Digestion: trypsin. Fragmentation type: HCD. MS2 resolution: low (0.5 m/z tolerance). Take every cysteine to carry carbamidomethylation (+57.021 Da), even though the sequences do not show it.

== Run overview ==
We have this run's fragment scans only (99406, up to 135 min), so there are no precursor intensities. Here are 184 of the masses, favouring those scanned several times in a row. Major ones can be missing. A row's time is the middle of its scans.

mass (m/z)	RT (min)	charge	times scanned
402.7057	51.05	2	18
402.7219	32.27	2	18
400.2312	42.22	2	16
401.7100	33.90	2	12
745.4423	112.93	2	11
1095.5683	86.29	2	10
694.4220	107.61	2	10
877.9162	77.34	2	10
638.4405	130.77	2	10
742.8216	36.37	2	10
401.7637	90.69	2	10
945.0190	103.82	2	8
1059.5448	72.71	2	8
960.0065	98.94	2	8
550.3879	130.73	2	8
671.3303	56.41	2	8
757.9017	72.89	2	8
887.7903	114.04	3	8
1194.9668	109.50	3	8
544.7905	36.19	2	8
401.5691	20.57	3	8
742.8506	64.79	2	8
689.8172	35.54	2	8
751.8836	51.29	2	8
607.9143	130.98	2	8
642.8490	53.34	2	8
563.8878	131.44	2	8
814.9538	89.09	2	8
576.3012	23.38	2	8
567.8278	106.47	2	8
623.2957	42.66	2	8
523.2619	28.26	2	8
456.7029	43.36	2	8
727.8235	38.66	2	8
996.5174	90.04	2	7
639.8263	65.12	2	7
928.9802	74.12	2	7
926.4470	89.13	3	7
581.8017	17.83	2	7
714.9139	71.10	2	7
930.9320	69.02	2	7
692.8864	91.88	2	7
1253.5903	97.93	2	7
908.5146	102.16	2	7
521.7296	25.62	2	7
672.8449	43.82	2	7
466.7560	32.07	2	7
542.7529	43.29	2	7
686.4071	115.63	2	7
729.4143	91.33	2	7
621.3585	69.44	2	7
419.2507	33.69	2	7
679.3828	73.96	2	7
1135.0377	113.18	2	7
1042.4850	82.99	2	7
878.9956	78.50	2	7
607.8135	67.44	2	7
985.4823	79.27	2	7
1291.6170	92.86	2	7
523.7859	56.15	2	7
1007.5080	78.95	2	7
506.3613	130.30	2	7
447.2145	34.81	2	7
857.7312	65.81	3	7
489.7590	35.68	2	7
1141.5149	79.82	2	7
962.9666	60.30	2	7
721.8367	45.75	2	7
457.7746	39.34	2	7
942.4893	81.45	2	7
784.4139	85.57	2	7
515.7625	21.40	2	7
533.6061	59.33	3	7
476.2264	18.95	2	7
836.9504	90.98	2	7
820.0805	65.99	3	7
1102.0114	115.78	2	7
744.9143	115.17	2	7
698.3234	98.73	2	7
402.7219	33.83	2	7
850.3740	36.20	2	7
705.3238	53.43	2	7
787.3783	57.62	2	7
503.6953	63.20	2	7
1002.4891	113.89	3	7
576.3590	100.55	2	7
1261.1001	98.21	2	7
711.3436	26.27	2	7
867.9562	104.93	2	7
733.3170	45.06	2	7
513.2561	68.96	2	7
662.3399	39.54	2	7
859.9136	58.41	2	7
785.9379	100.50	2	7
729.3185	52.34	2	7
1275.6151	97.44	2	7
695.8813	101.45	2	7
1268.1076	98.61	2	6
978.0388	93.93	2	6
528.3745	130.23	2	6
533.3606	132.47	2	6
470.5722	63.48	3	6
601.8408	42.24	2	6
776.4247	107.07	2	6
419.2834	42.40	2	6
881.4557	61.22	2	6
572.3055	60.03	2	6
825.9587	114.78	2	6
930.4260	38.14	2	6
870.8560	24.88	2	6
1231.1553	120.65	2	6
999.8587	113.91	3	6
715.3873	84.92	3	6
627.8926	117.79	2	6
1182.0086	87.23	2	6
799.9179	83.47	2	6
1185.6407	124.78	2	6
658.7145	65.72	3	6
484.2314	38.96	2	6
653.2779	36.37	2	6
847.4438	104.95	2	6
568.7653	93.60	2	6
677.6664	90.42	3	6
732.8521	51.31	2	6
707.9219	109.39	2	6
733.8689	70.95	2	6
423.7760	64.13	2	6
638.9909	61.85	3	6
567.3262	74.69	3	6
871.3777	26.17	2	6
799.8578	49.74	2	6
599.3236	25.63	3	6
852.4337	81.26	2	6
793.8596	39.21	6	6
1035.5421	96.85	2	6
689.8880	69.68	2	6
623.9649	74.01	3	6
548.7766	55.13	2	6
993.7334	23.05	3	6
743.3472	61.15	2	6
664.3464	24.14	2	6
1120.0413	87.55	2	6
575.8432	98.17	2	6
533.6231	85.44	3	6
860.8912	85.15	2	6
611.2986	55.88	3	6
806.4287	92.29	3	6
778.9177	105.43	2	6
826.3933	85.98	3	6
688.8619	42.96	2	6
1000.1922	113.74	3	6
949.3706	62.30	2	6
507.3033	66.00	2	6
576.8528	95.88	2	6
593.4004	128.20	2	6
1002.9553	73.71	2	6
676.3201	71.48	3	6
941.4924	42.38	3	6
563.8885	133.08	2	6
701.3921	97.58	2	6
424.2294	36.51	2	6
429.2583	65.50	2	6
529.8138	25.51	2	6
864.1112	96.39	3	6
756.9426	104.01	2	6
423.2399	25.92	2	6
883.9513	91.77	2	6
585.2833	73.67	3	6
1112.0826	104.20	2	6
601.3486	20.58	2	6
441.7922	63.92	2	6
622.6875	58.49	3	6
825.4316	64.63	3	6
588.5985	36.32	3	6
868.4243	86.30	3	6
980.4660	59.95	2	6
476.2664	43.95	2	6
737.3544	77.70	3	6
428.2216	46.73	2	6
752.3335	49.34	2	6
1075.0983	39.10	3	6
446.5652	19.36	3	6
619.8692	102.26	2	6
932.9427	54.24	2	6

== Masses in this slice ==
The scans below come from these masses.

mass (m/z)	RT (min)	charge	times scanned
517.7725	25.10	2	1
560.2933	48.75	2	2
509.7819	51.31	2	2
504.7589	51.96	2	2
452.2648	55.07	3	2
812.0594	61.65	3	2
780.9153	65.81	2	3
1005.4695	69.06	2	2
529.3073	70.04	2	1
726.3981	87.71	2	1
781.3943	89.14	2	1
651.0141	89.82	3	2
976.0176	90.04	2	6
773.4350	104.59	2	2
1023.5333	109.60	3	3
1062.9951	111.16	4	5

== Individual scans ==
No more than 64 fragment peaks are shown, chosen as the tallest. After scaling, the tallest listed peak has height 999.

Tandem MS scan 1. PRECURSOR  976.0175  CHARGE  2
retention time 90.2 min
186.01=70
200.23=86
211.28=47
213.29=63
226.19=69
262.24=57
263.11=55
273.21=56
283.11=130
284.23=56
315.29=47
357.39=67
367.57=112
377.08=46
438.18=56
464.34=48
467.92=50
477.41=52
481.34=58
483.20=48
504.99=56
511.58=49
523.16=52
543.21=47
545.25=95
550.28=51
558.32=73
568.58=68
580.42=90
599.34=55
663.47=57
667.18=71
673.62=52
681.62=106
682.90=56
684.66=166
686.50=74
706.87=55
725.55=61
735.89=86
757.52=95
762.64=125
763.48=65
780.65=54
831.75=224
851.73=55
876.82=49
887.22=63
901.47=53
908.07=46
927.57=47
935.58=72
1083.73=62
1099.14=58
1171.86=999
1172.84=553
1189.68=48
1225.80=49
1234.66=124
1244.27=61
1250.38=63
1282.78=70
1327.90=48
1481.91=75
Ions assigned: 684.66 y6, 831.75 y7 +F, 1171.86 y10 +PQD, 1327.90 y12 +GV, 1481.91 y14 +GP, 213.29 b2 +IV, 681.62 b8, 780.65 b9 +V, 663.47 b8-H2O, 762.64 b9-H2O, 763.48 b9-H2O M+1, 1172.84 y10 M+1
Possible identities:
* IVADAGPGVPQDFPAVLER: 90%

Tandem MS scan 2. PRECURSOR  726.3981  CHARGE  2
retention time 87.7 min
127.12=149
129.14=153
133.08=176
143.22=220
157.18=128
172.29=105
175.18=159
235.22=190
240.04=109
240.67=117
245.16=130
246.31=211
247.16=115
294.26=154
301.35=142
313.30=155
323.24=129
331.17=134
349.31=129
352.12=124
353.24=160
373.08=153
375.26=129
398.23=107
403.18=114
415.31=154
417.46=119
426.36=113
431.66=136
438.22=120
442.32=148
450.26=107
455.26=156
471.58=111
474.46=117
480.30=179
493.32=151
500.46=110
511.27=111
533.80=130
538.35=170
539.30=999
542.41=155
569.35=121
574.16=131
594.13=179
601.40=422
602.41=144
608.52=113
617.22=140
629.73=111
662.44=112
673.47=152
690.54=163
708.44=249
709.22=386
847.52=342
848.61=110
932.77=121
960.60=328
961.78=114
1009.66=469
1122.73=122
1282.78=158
Ions assigned: no assignments
Possible identities: unassigned

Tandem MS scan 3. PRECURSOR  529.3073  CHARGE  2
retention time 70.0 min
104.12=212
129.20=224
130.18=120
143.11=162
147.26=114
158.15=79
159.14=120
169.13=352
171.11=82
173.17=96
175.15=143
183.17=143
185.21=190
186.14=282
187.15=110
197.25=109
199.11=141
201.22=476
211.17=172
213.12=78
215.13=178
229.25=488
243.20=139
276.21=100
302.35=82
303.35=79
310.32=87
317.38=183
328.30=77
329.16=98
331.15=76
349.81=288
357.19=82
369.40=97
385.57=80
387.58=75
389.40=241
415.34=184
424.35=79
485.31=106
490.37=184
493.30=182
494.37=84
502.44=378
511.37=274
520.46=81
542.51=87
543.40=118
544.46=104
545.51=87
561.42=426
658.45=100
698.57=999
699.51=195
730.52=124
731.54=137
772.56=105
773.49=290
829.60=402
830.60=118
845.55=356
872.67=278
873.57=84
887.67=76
Ions assigned: 175.15 y1 +R, 276.21 y2 +T, 389.40 y3 +L, 502.44 y4 +L, 698.57 y6 +PV, 349.81 y6²⁺, 829.60 y7 +M, 415.34 y7²⁺, 229.25 b2 +EV, 158.15 y1-NH3, 211.17 b2-H2O, 201.22 a2, 520.46 p-H2O²⁺, 104.12 M immonium, 699.51 y6 M+1, 830.60 y7 M+1
Possible identities:
* EVMPVLLTR: 99%

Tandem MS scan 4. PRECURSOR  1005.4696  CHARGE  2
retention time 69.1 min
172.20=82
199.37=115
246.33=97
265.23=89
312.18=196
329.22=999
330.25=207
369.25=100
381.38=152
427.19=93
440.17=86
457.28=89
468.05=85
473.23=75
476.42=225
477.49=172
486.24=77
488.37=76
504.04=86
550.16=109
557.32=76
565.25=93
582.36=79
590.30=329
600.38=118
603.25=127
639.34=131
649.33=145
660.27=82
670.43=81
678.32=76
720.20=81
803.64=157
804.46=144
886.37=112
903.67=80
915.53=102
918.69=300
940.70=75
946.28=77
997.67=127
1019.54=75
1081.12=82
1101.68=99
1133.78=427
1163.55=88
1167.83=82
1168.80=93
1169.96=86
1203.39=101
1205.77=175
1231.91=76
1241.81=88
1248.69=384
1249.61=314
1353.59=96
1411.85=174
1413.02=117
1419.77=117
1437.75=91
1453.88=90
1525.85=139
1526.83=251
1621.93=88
Ions assigned: 329.22 y3 +PGR, 476.42 y4 +F, 590.30 y5 +N, 803.64 y7 +NV, 918.69 y8 +D, 1019.54 y9 +T, 1133.78 y10 +N, 1248.69 y11 +D, 1411.85 y12 +Y, 1525.85 y13 +N, 1231.91 y11-NH3, 1621.93 y14-NH3, 582.36 b6-NH3, 1249.61 y11 M+1, 1413.02 y12 M+1
Possible identities:
* LSGNLNYDNTDNVNFPGR: 99%

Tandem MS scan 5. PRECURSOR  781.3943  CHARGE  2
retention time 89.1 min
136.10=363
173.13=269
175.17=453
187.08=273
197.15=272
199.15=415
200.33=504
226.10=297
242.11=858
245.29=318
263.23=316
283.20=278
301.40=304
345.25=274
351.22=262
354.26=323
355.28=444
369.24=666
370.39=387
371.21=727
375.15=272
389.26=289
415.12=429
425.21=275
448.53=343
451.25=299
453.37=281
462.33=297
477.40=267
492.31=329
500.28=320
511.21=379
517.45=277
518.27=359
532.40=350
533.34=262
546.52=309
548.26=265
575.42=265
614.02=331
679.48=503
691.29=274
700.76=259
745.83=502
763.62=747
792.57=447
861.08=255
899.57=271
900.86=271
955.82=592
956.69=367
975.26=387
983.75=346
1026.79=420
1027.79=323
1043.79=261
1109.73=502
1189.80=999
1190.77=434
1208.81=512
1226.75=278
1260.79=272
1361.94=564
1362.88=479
Ions assigned: 175.17 y1 +R, 369.24 y3 +PP, 532.40 y4 +Y, 679.48 y5 +F, 792.57 y6 +L, 955.82 y7 +Y, 1026.79 y8 +A, 1189.80 y9 +Y, 1260.79 y10 +A, 1361.94 y11 +T, 745.83 y12²⁺ +Q, 200.33 b2 +AQ, 301.40 b3 +T, 283.20 b3-H2O, 354.26 b4-H2O, 355.28 b4-NH3, 517.45 b5-H2O, 136.10 Y immonium, 956.69 y7 M+1, 1027.79 y8 M+1, 1190.77 y9 M+1, 1362.88 y11 M+1
Possible identities:
* AQTAYAYLFYPPR as its M+1 isotope: 99%

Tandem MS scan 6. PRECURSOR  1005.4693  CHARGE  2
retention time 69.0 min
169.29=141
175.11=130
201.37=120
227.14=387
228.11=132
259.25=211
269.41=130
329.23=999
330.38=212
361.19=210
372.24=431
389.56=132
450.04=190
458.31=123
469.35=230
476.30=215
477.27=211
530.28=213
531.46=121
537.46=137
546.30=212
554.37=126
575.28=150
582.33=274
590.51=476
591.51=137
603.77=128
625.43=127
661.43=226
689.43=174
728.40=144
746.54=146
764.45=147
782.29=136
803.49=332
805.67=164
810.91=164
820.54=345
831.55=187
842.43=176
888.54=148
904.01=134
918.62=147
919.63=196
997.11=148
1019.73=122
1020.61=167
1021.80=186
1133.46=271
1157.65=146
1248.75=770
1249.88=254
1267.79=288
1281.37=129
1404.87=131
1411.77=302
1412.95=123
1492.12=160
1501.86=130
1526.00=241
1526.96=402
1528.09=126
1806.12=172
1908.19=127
The same precursor as scan 4 and at about the same time. Recurring here: scan 4's y4, y5, y7, y8, y9, y10, y11 and y12.
Ions assigned: 175.11 y1 +R, 329.23 y3 +PG, 476.30 y4 +F, 590.51 y5 +N, 689.43 y6 +V, 803.49 y7 +N, 918.62 y8 +D, 1019.73 y9 +T, 1133.46 y10 +N, 1248.75 y11 +D, 1411.77 y12 +Y, 201.37 b2 +LS, 372.24 b4 +GN, 458.31 y4-H2O, 582.33 b6-NH3, 591.51 y5 M+1, 1249.88 y11 M+1, 1412.95 y12 M+1
Possible identities:
* LSGNLNYDNTDNVNFPGR: 99%

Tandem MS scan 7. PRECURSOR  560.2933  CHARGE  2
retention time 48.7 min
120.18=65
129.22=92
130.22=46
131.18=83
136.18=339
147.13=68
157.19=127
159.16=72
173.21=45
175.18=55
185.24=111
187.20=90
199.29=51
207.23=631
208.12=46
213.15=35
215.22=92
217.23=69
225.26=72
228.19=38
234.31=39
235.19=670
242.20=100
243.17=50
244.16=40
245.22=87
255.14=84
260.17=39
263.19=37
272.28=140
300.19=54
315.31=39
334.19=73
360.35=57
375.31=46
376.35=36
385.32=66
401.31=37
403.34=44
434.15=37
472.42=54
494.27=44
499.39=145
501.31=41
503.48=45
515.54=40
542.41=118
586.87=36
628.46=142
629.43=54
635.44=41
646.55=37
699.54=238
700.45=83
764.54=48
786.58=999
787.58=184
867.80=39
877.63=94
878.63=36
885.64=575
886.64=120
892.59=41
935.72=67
Ions assigned: 175.18 y1 +R, 272.28 y2 +P, 385.32 y3 +L, 499.39 y4 +N, 628.46 y5 +E, 699.54 y6 +A, 786.58 y7 +S, 885.64 y8 +V, 235.19 b2 +AY, 334.19 b3 +V, 157.19 y1-H2O, 217.23 b2-H2O, 403.34 b4-H2O, 207.23 a2, 136.18 Y immonium, 629.43 y5 M+1, 700.45 y6 M+1, 787.58 y7 M+1, 886.64 y8 M+1
Possible identities:
* AYVSAENLPR: 99%

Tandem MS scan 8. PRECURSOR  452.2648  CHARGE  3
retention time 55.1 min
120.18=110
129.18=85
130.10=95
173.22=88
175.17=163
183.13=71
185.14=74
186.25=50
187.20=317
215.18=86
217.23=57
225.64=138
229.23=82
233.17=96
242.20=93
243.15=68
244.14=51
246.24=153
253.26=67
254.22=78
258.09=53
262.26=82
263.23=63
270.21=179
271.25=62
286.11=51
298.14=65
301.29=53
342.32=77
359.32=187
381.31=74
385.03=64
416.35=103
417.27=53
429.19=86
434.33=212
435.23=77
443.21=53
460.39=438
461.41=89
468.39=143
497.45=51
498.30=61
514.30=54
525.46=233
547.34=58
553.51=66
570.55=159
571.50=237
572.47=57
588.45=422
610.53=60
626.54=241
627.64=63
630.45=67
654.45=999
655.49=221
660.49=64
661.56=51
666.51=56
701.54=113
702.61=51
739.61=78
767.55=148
Ions assigned: 175.17 y1 +R, 246.24 y2 +A, 359.32 y3 +L, 460.39 y4 +T, 588.45 y5 +Q, 701.54 y6 +L, 270.21 b2 +RL, 468.39 b4 +PT, 525.46 b5 +G, 654.45 b6 +E, 767.55 b7 +L, 229.23 y2-NH3, 253.26 b2-NH3, 129.18 a1, 242.20 a2, 497.45 a5, 461.41 y4 M+1, 655.49 b6 M+1, 702.61 y6 M+1
Possible identities:
* RLPTGELQTLAR: 99%

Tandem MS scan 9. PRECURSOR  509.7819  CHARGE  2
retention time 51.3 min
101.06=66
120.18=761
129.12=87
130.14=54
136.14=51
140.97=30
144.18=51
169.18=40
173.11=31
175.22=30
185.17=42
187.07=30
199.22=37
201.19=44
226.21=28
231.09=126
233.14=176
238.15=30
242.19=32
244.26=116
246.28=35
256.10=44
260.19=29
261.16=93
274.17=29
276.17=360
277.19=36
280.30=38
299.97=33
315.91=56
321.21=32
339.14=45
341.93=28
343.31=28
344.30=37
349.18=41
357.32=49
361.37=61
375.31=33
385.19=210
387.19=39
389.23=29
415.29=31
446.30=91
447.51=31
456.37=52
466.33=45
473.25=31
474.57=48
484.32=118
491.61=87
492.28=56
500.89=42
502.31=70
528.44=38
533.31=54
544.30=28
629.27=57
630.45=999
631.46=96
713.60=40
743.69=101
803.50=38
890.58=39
Ions assigned: 246.28 y2 +VK, 375.31 y3 +E, 446.30 y4 +A, 533.31 y5 +S, 630.45 y6 +P, 890.58 y8 +FI, 129.12 b2 +GA, 276.17 b3 +F, 389.23 b4 +I, 357.32 y3-H2O, 101.06 a2, 120.18 F immonium, 631.46 y6 M+1
Possible identities:
* GAFIPSAEVK: 99%

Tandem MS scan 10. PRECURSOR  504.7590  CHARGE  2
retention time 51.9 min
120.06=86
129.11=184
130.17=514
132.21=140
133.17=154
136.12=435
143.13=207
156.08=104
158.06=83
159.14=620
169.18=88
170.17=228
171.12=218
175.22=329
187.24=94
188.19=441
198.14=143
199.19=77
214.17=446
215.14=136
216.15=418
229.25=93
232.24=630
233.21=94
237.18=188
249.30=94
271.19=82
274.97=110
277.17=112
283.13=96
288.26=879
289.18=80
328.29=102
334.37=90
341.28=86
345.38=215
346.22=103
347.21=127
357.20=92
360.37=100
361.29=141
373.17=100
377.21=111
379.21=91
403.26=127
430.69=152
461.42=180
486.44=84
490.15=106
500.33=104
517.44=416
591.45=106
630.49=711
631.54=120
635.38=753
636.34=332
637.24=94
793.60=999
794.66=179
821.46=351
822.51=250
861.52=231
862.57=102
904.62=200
Ions assigned: 175.22 y1 +R, 288.26 y2 +L, 403.26 y3 +D, 517.44 y4 +N, 630.49 y5 +L, 793.60 y6 +Y, 216.15 b2 +NT, 379.21 b3 +Y, 500.33 y4-NH3, 198.14 b2-H2O, 361.29 b3-H2O, 188.19 a2, 136.12 Y immonium, 631.54 y5 M+1, 794.66 y6 M+1
Possible identities:
* NTYLNDLR: 99%

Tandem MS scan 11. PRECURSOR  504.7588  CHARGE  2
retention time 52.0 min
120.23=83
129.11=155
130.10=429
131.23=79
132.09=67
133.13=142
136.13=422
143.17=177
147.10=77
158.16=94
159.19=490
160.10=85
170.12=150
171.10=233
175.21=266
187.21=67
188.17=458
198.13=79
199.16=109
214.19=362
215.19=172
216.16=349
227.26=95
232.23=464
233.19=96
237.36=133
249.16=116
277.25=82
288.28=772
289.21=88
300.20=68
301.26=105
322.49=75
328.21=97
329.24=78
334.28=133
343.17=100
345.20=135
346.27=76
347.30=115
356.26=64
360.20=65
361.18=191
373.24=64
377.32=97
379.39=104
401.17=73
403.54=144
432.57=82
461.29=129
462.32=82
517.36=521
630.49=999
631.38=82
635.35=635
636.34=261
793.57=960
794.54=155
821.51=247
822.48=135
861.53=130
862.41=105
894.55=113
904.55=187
Same precursor as scan 10 and at about the same time. The peaks in common include scan 10's b2, y1, y2, y4, y5 and y6.
Ions assigned: 175.21 y1 +R, 288.28 y2 +L, 517.36 y4 +ND, 630.49 y5 +L, 793.57 y6 +Y, 894.55 y7 +T, 216.16 b2 +NT, 158.16 y1-NH3, 198.13 b2-H2O, 199.16 b2-NH3, 361.18 b3-H2O, 188.17 a2, 136.13 Y immonium, 631.38 y5 M+1, 794.54 y6 M+1
Possible identities:
* NTYLNDLR: 99%

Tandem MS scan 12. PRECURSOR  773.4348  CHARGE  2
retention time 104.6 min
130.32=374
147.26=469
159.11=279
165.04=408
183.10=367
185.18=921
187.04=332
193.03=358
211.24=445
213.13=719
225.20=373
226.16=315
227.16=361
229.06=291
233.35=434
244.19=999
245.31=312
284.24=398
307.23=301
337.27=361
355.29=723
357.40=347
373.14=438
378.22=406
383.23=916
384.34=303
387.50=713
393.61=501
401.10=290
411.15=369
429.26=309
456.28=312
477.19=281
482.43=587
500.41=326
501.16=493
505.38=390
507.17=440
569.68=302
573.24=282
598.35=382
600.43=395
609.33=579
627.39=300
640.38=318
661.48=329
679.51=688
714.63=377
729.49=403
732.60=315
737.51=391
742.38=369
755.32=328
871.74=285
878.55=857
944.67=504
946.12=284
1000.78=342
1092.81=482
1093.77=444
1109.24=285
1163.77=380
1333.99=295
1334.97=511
Ions assigned: 600.43 y5, 878.55 y7 +YD, 1092.81 y9 +DV, 1163.77 y10 +A, 1333.99 y12 +AV, 213.13 b2 +IV, 284.24 b3 +A, 383.23 b4 +V, 573.24 y10-H2O²⁺, 185.18 a2, 384.34 b4 M+1
Possible identities:
* IVAVADVYDALIQR: 99%

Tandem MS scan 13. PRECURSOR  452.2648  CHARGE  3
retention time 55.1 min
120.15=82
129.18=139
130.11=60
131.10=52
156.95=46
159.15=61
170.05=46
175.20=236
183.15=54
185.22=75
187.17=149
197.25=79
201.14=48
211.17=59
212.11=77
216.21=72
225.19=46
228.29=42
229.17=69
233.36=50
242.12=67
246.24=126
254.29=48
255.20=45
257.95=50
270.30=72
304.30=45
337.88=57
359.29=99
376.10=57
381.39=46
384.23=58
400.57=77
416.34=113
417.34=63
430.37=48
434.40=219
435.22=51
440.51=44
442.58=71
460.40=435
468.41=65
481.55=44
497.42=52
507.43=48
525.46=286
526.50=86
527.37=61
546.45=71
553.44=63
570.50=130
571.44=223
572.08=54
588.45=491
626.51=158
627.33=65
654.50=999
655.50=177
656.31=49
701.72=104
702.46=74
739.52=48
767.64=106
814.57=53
Same precursor as scan 8 and at about the same time. The peaks in common include scan 8's b5, b6, b7, y1, y2, y3, y4 and y5.
Ions assigned: 175.20 y1 +R, 246.24 y2 +A, 359.29 y3 +L, 460.40 y4 +T, 588.45 y5 +Q, 270.30 b2 +RL, 468.41 b4 +PT, 525.46 b5 +G, 654.50 b6 +E, 767.64 b7 +L, 228.29 y2-H2O, 570.50 y5-H2O, 571.44 y5-NH3, 507.43 b5-H2O, 129.18 a1, 626.51 a6, 526.50 b5 M+1, 655.50 b6 M+1
Possible identities:
* RLPTGELQTLAR: 99%

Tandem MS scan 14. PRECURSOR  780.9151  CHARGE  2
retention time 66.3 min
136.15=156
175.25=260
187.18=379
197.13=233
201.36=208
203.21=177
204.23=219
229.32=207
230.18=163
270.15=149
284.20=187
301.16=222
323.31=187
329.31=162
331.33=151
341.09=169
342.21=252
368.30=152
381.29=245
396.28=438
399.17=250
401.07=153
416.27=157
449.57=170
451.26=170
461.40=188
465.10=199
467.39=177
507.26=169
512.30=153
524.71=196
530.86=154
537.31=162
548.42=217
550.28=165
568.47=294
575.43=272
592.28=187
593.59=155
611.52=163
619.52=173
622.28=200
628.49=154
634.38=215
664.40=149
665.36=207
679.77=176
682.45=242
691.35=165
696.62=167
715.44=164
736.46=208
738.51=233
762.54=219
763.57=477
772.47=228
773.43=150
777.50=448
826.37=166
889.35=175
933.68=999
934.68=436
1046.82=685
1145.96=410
Ions assigned: 175.25 y1 +R, 575.43 y5, 777.50 y7 +TT, 933.68 y9 +GV, 467.39 y9²⁺, 1046.82 y10 +L, 1145.96 y11 +V, 187.18 b2 +GE, 416.27 b4 +TQ, 628.49 b6 +VL, 270.15 b3-H2O, 399.17 b4-NH3, 611.52 b6-NH3, 934.68 y9 M+1
Possible identities:
* GETQVLGVTTLGTER: 99%

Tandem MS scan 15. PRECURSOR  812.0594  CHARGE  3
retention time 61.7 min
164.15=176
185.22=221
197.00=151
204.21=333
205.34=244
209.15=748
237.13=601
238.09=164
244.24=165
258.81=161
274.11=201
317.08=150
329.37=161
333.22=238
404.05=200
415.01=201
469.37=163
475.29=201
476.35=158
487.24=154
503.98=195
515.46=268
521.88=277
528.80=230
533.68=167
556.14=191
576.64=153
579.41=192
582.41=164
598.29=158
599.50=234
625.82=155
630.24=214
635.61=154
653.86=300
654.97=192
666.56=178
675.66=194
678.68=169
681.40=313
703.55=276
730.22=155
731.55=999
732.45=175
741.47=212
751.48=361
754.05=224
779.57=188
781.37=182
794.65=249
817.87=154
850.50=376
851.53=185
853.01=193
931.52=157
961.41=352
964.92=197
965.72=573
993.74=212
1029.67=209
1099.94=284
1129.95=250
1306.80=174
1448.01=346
Ions assigned: 204.21 y2 +GK, 333.22 y3 +E, 404.05 y4 +A, 731.55 y7 +PTE, 1029.67 y10 +VAQ, 1448.01 y14, 1099.94 y21²⁺, 237.13 b2 +HV, 579.41 b5 +NVE, 751.48 b7 +GD, 850.50 b8 +V, 1306.80 b12, 653.86 b12²⁺, 703.55 b13²⁺ +V, 779.57 b15-H2O²⁺, 209.15 a2, 515.46 y10²⁺ or y5-H2O, 732.45 y7 M+1, 851.53 b8 M+1
Possible identities:
* HVNVEGDVHGFDVVAQPTEAEGK: 99%

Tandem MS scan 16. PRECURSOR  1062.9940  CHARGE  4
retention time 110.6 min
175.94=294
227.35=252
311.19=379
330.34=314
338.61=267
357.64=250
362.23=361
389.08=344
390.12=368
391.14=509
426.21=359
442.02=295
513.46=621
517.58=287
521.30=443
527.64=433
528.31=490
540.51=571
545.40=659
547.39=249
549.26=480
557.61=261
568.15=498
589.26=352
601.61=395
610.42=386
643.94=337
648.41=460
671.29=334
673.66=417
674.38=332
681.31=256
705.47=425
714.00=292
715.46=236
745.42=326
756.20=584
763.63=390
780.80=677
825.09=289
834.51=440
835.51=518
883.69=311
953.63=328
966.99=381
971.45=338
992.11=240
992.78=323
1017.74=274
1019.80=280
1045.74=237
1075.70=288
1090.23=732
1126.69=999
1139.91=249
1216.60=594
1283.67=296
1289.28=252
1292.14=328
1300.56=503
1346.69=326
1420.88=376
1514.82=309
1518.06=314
Ions assigned: no assignments
Possible identities: not identified

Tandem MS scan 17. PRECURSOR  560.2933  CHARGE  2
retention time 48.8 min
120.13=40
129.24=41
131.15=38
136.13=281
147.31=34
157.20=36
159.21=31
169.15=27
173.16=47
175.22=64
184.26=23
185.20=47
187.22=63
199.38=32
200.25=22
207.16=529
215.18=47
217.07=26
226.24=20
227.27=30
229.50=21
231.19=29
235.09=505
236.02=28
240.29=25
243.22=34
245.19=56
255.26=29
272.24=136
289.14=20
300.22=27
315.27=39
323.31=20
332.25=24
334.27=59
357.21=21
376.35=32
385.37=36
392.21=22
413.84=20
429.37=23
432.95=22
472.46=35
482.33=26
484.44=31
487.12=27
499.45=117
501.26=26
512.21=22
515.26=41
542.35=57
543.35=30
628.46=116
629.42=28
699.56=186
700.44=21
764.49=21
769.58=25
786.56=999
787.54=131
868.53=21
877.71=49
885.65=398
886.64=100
Same precursor as scan 7 and at about the same time. The peaks in common include scan 7's y1, y2, y3, y4, y5, y6, y7 and y8.
Ions assigned: 175.22 y1 +R, 272.24 y2 +P, 385.37 y3 +L, 499.45 y4 +N, 628.46 y5 +E, 699.56 y6 +A, 786.56 y7 +S, 885.65 y8 +V, 235.09 b2 +AY, 334.27 b3 +V, 157.20 y1-H2O, 255.26 y2-NH3, 482.33 y4-NH3, 769.58 y7-NH3, 868.53 y8-NH3, 207.16 a2, 136.13 Y immonium, 629.42 y5 M+1, 700.44 y6 M+1, 787.54 y7 M+1, 886.64 y8 M+1
Possible identities:
* AYVSAENLPR: 99%

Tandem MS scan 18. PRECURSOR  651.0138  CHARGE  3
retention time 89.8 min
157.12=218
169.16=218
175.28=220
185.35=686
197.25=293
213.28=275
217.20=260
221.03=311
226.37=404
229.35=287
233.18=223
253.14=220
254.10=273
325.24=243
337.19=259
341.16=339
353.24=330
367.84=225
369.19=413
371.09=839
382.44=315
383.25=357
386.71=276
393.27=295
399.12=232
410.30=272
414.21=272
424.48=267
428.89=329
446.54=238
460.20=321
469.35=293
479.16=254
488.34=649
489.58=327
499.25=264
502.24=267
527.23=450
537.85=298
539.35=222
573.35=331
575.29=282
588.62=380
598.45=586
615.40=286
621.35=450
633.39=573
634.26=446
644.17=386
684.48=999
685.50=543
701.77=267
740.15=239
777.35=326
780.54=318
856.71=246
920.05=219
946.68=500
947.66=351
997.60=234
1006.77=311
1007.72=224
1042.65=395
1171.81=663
Same neutral mass as scan 1, in a different charge state and at about the same time. Recurring here: that scan's b2, b9, y6 and y10.
Ions assigned: 175.28 y1 +R, 684.48 y6, 946.68 y8 +DF, 537.85 y9²⁺ +Q, 1171.81 y10 +P, 777.35 y15²⁺, 213.28 b2 +IV, 527.23 b6, 780.54 b9 +PGV, 157.12 y1-H2O, 185.35 a2, 685.50 y6 M+1, 947.66 y8 M+1
Possible identities:
* IVADAGPGVPQDFPAVLER: 90%

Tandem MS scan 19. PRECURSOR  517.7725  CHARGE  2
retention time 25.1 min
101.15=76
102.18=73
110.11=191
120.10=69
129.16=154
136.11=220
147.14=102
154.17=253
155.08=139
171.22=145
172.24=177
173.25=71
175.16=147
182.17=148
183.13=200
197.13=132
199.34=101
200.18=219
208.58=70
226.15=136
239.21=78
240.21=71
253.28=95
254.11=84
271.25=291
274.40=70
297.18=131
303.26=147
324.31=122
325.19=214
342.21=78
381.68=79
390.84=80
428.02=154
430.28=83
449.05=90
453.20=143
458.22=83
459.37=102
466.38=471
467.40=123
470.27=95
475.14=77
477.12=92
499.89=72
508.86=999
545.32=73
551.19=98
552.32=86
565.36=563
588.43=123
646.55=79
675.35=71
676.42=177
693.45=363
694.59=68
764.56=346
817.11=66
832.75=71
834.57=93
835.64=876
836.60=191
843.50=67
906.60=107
Ions assigned: 175.16 y1 +R, 303.26 y3 +GA, 466.38 y4 +Y, 565.36 y5 +V, 693.45 y6 +Q, 764.56 y7 +A, 835.64 y8 +A, 906.60 y9 +A, 200.18 b2 +QA, 271.25 b3 +A, 342.21 b4 +A, 470.27 b5 +Q, 675.35 y6-H2O, 676.42 y6-NH3, 182.17 b2-H2O, 183.13 b2-NH3, 253.28 b3-H2O, 324.31 b4-H2O, 325.19 b4-NH3, 453.20 b5-NH3, 843.50 b9-NH3, 101.15 a1, 172.24 a2, 508.86 p-H2O²⁺, 136.11 Y immonium, 467.40 y4 M+1, 694.59 y6 M+1, 836.60 y8 M+1
Possible identities:
* QAAAQVYGAR: 99%

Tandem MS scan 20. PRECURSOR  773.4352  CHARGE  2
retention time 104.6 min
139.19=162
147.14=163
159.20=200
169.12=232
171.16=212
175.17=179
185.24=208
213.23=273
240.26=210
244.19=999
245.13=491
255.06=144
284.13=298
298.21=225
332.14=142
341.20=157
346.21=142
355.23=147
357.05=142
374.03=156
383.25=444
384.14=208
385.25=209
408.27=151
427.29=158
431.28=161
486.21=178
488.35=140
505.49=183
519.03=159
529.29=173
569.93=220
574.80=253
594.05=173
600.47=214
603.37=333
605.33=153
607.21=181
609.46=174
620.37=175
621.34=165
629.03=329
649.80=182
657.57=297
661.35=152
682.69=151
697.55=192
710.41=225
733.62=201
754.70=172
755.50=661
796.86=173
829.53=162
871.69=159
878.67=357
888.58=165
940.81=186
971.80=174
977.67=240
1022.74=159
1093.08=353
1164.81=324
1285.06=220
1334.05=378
The same precursor as scan 12 and at about the same time. Shared peaks include scan 12's b2, b3, b4, y5, y7 and y12.
Ions assigned: 175.17 y1 +R, 529.29 y4 +LIQ, 600.47 y5 +A, 878.67 y7 +YD, 977.67 y8 +V, 1334.05 y12, 213.23 b2 +IV, 284.13 b3 +A, 383.25 b4 +V, 697.55 y6-H2O, 185.24 a2, 355.23 a4
Possible identities:
* IVAVADVYDALIQR: 99%

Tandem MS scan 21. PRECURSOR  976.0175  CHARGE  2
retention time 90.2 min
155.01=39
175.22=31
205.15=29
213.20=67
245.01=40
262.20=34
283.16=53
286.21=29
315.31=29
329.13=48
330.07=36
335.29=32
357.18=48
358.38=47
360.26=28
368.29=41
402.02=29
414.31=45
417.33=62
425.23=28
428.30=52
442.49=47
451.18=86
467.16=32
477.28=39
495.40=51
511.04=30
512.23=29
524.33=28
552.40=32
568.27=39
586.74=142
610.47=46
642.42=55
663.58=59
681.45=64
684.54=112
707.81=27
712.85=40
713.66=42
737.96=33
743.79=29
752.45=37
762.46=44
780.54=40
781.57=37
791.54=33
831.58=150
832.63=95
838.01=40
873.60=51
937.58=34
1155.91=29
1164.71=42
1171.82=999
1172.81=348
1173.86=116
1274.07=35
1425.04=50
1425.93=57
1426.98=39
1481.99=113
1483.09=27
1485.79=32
Same precursor as scan 1 and at about the same time. Shared peaks include scan 1's b2, b8, b9, y6, y7, y10 and y14.
Ions assigned: 175.22 y1 +R, 417.33 y3 +LE, 684.54 y6 +PAV, 831.58 y7 +F, 1171.82 y10 +PQD, 586.74 y10²⁺, 1481.99 y14, 213.20 b2 +IV, 681.45 b8, 780.54 b9 +V, 286.21 y2-H2O, 663.58 b8-H2O, 762.46 b9-H2O, 442.49 a5, 832.63 y7 M+1, 1172.81 y10 M+1, 1483.09 y14 M+1
Possible identities:
* IVADAGPGVPQDFPAVLER: 99%

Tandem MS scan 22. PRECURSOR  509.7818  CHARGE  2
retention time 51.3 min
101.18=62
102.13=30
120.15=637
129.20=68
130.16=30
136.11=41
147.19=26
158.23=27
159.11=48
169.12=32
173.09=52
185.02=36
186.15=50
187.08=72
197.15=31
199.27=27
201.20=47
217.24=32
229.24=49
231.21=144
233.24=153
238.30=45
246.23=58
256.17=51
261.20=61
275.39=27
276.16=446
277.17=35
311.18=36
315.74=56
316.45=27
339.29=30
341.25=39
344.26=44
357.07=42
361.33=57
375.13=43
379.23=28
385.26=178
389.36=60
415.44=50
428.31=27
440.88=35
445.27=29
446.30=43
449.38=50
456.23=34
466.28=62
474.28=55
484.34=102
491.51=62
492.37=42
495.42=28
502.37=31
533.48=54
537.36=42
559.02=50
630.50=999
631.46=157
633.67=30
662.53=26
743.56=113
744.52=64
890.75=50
Same precursor as scan 9 and at about the same time. Recurring here: scan 9's b3, b4, y2, y4, y5 and y6.
Ions assigned: 147.19 y1 +K, 246.23 y2 +V, 446.30 y4 +AE, 533.48 y5 +S, 630.50 y6 +P, 743.56 y7 +I, 276.16 b3 +GAF, 389.36 b4 +I, 229.24 y2-NH3, 101.18 a2, 361.33 a4, 120.15 F immonium, 631.46 y6 M+1, 744.52 y7 M+1
Possible identities:
* GAFIPSAEVK: 99%

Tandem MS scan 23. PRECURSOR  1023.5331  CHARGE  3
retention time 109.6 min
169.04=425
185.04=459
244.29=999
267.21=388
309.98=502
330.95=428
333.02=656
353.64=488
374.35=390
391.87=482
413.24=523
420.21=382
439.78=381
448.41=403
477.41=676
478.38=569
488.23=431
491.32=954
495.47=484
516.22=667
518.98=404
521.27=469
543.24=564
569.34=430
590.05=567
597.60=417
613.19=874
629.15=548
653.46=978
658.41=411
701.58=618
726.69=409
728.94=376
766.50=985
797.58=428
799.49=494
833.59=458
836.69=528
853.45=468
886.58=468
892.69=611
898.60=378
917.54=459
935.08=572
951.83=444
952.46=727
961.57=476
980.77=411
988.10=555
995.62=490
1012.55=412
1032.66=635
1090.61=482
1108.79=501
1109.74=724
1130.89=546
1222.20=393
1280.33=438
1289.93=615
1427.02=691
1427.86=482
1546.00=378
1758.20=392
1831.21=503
Ions assigned: 244.29 y2 +PK, 569.34 b5, 980.77 b19²⁺, 1108.79 y22²⁺ or y11
Possible identities:
* LQDPDPVSVPITADDVALLQYTGGTTGVPK as its M+1 isotope: 55%

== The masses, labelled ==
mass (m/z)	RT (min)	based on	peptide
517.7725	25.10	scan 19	QAAAQVYGAR
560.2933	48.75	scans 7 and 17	AYVSAENLPR
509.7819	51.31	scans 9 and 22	GAFIPSAEVK
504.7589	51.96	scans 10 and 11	NTYLNDLR
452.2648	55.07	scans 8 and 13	RLPTGELQTLAR
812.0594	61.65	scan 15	HVNVEGDVHGFDVVAQPTEAEGK
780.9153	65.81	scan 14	GETQVLGVTTLGTER
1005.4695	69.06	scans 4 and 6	LSGNLNYDNTDNVNFPGR
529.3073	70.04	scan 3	EVMPVLLTR
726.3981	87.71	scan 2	unassigned
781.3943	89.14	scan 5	AQTAYAYLFYPPR as its M+1 isotope
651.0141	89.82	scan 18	IVADAGPGVPQDFPAVLER
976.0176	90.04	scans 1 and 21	IVADAGPGVPQDFPAVLER
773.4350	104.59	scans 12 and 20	IVAVADVYDALIQR
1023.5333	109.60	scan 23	LQDPDPVSVPITADDVALLQYTGGTTGVPK as its M+1 isotope (uncertain)
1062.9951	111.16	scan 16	unassigned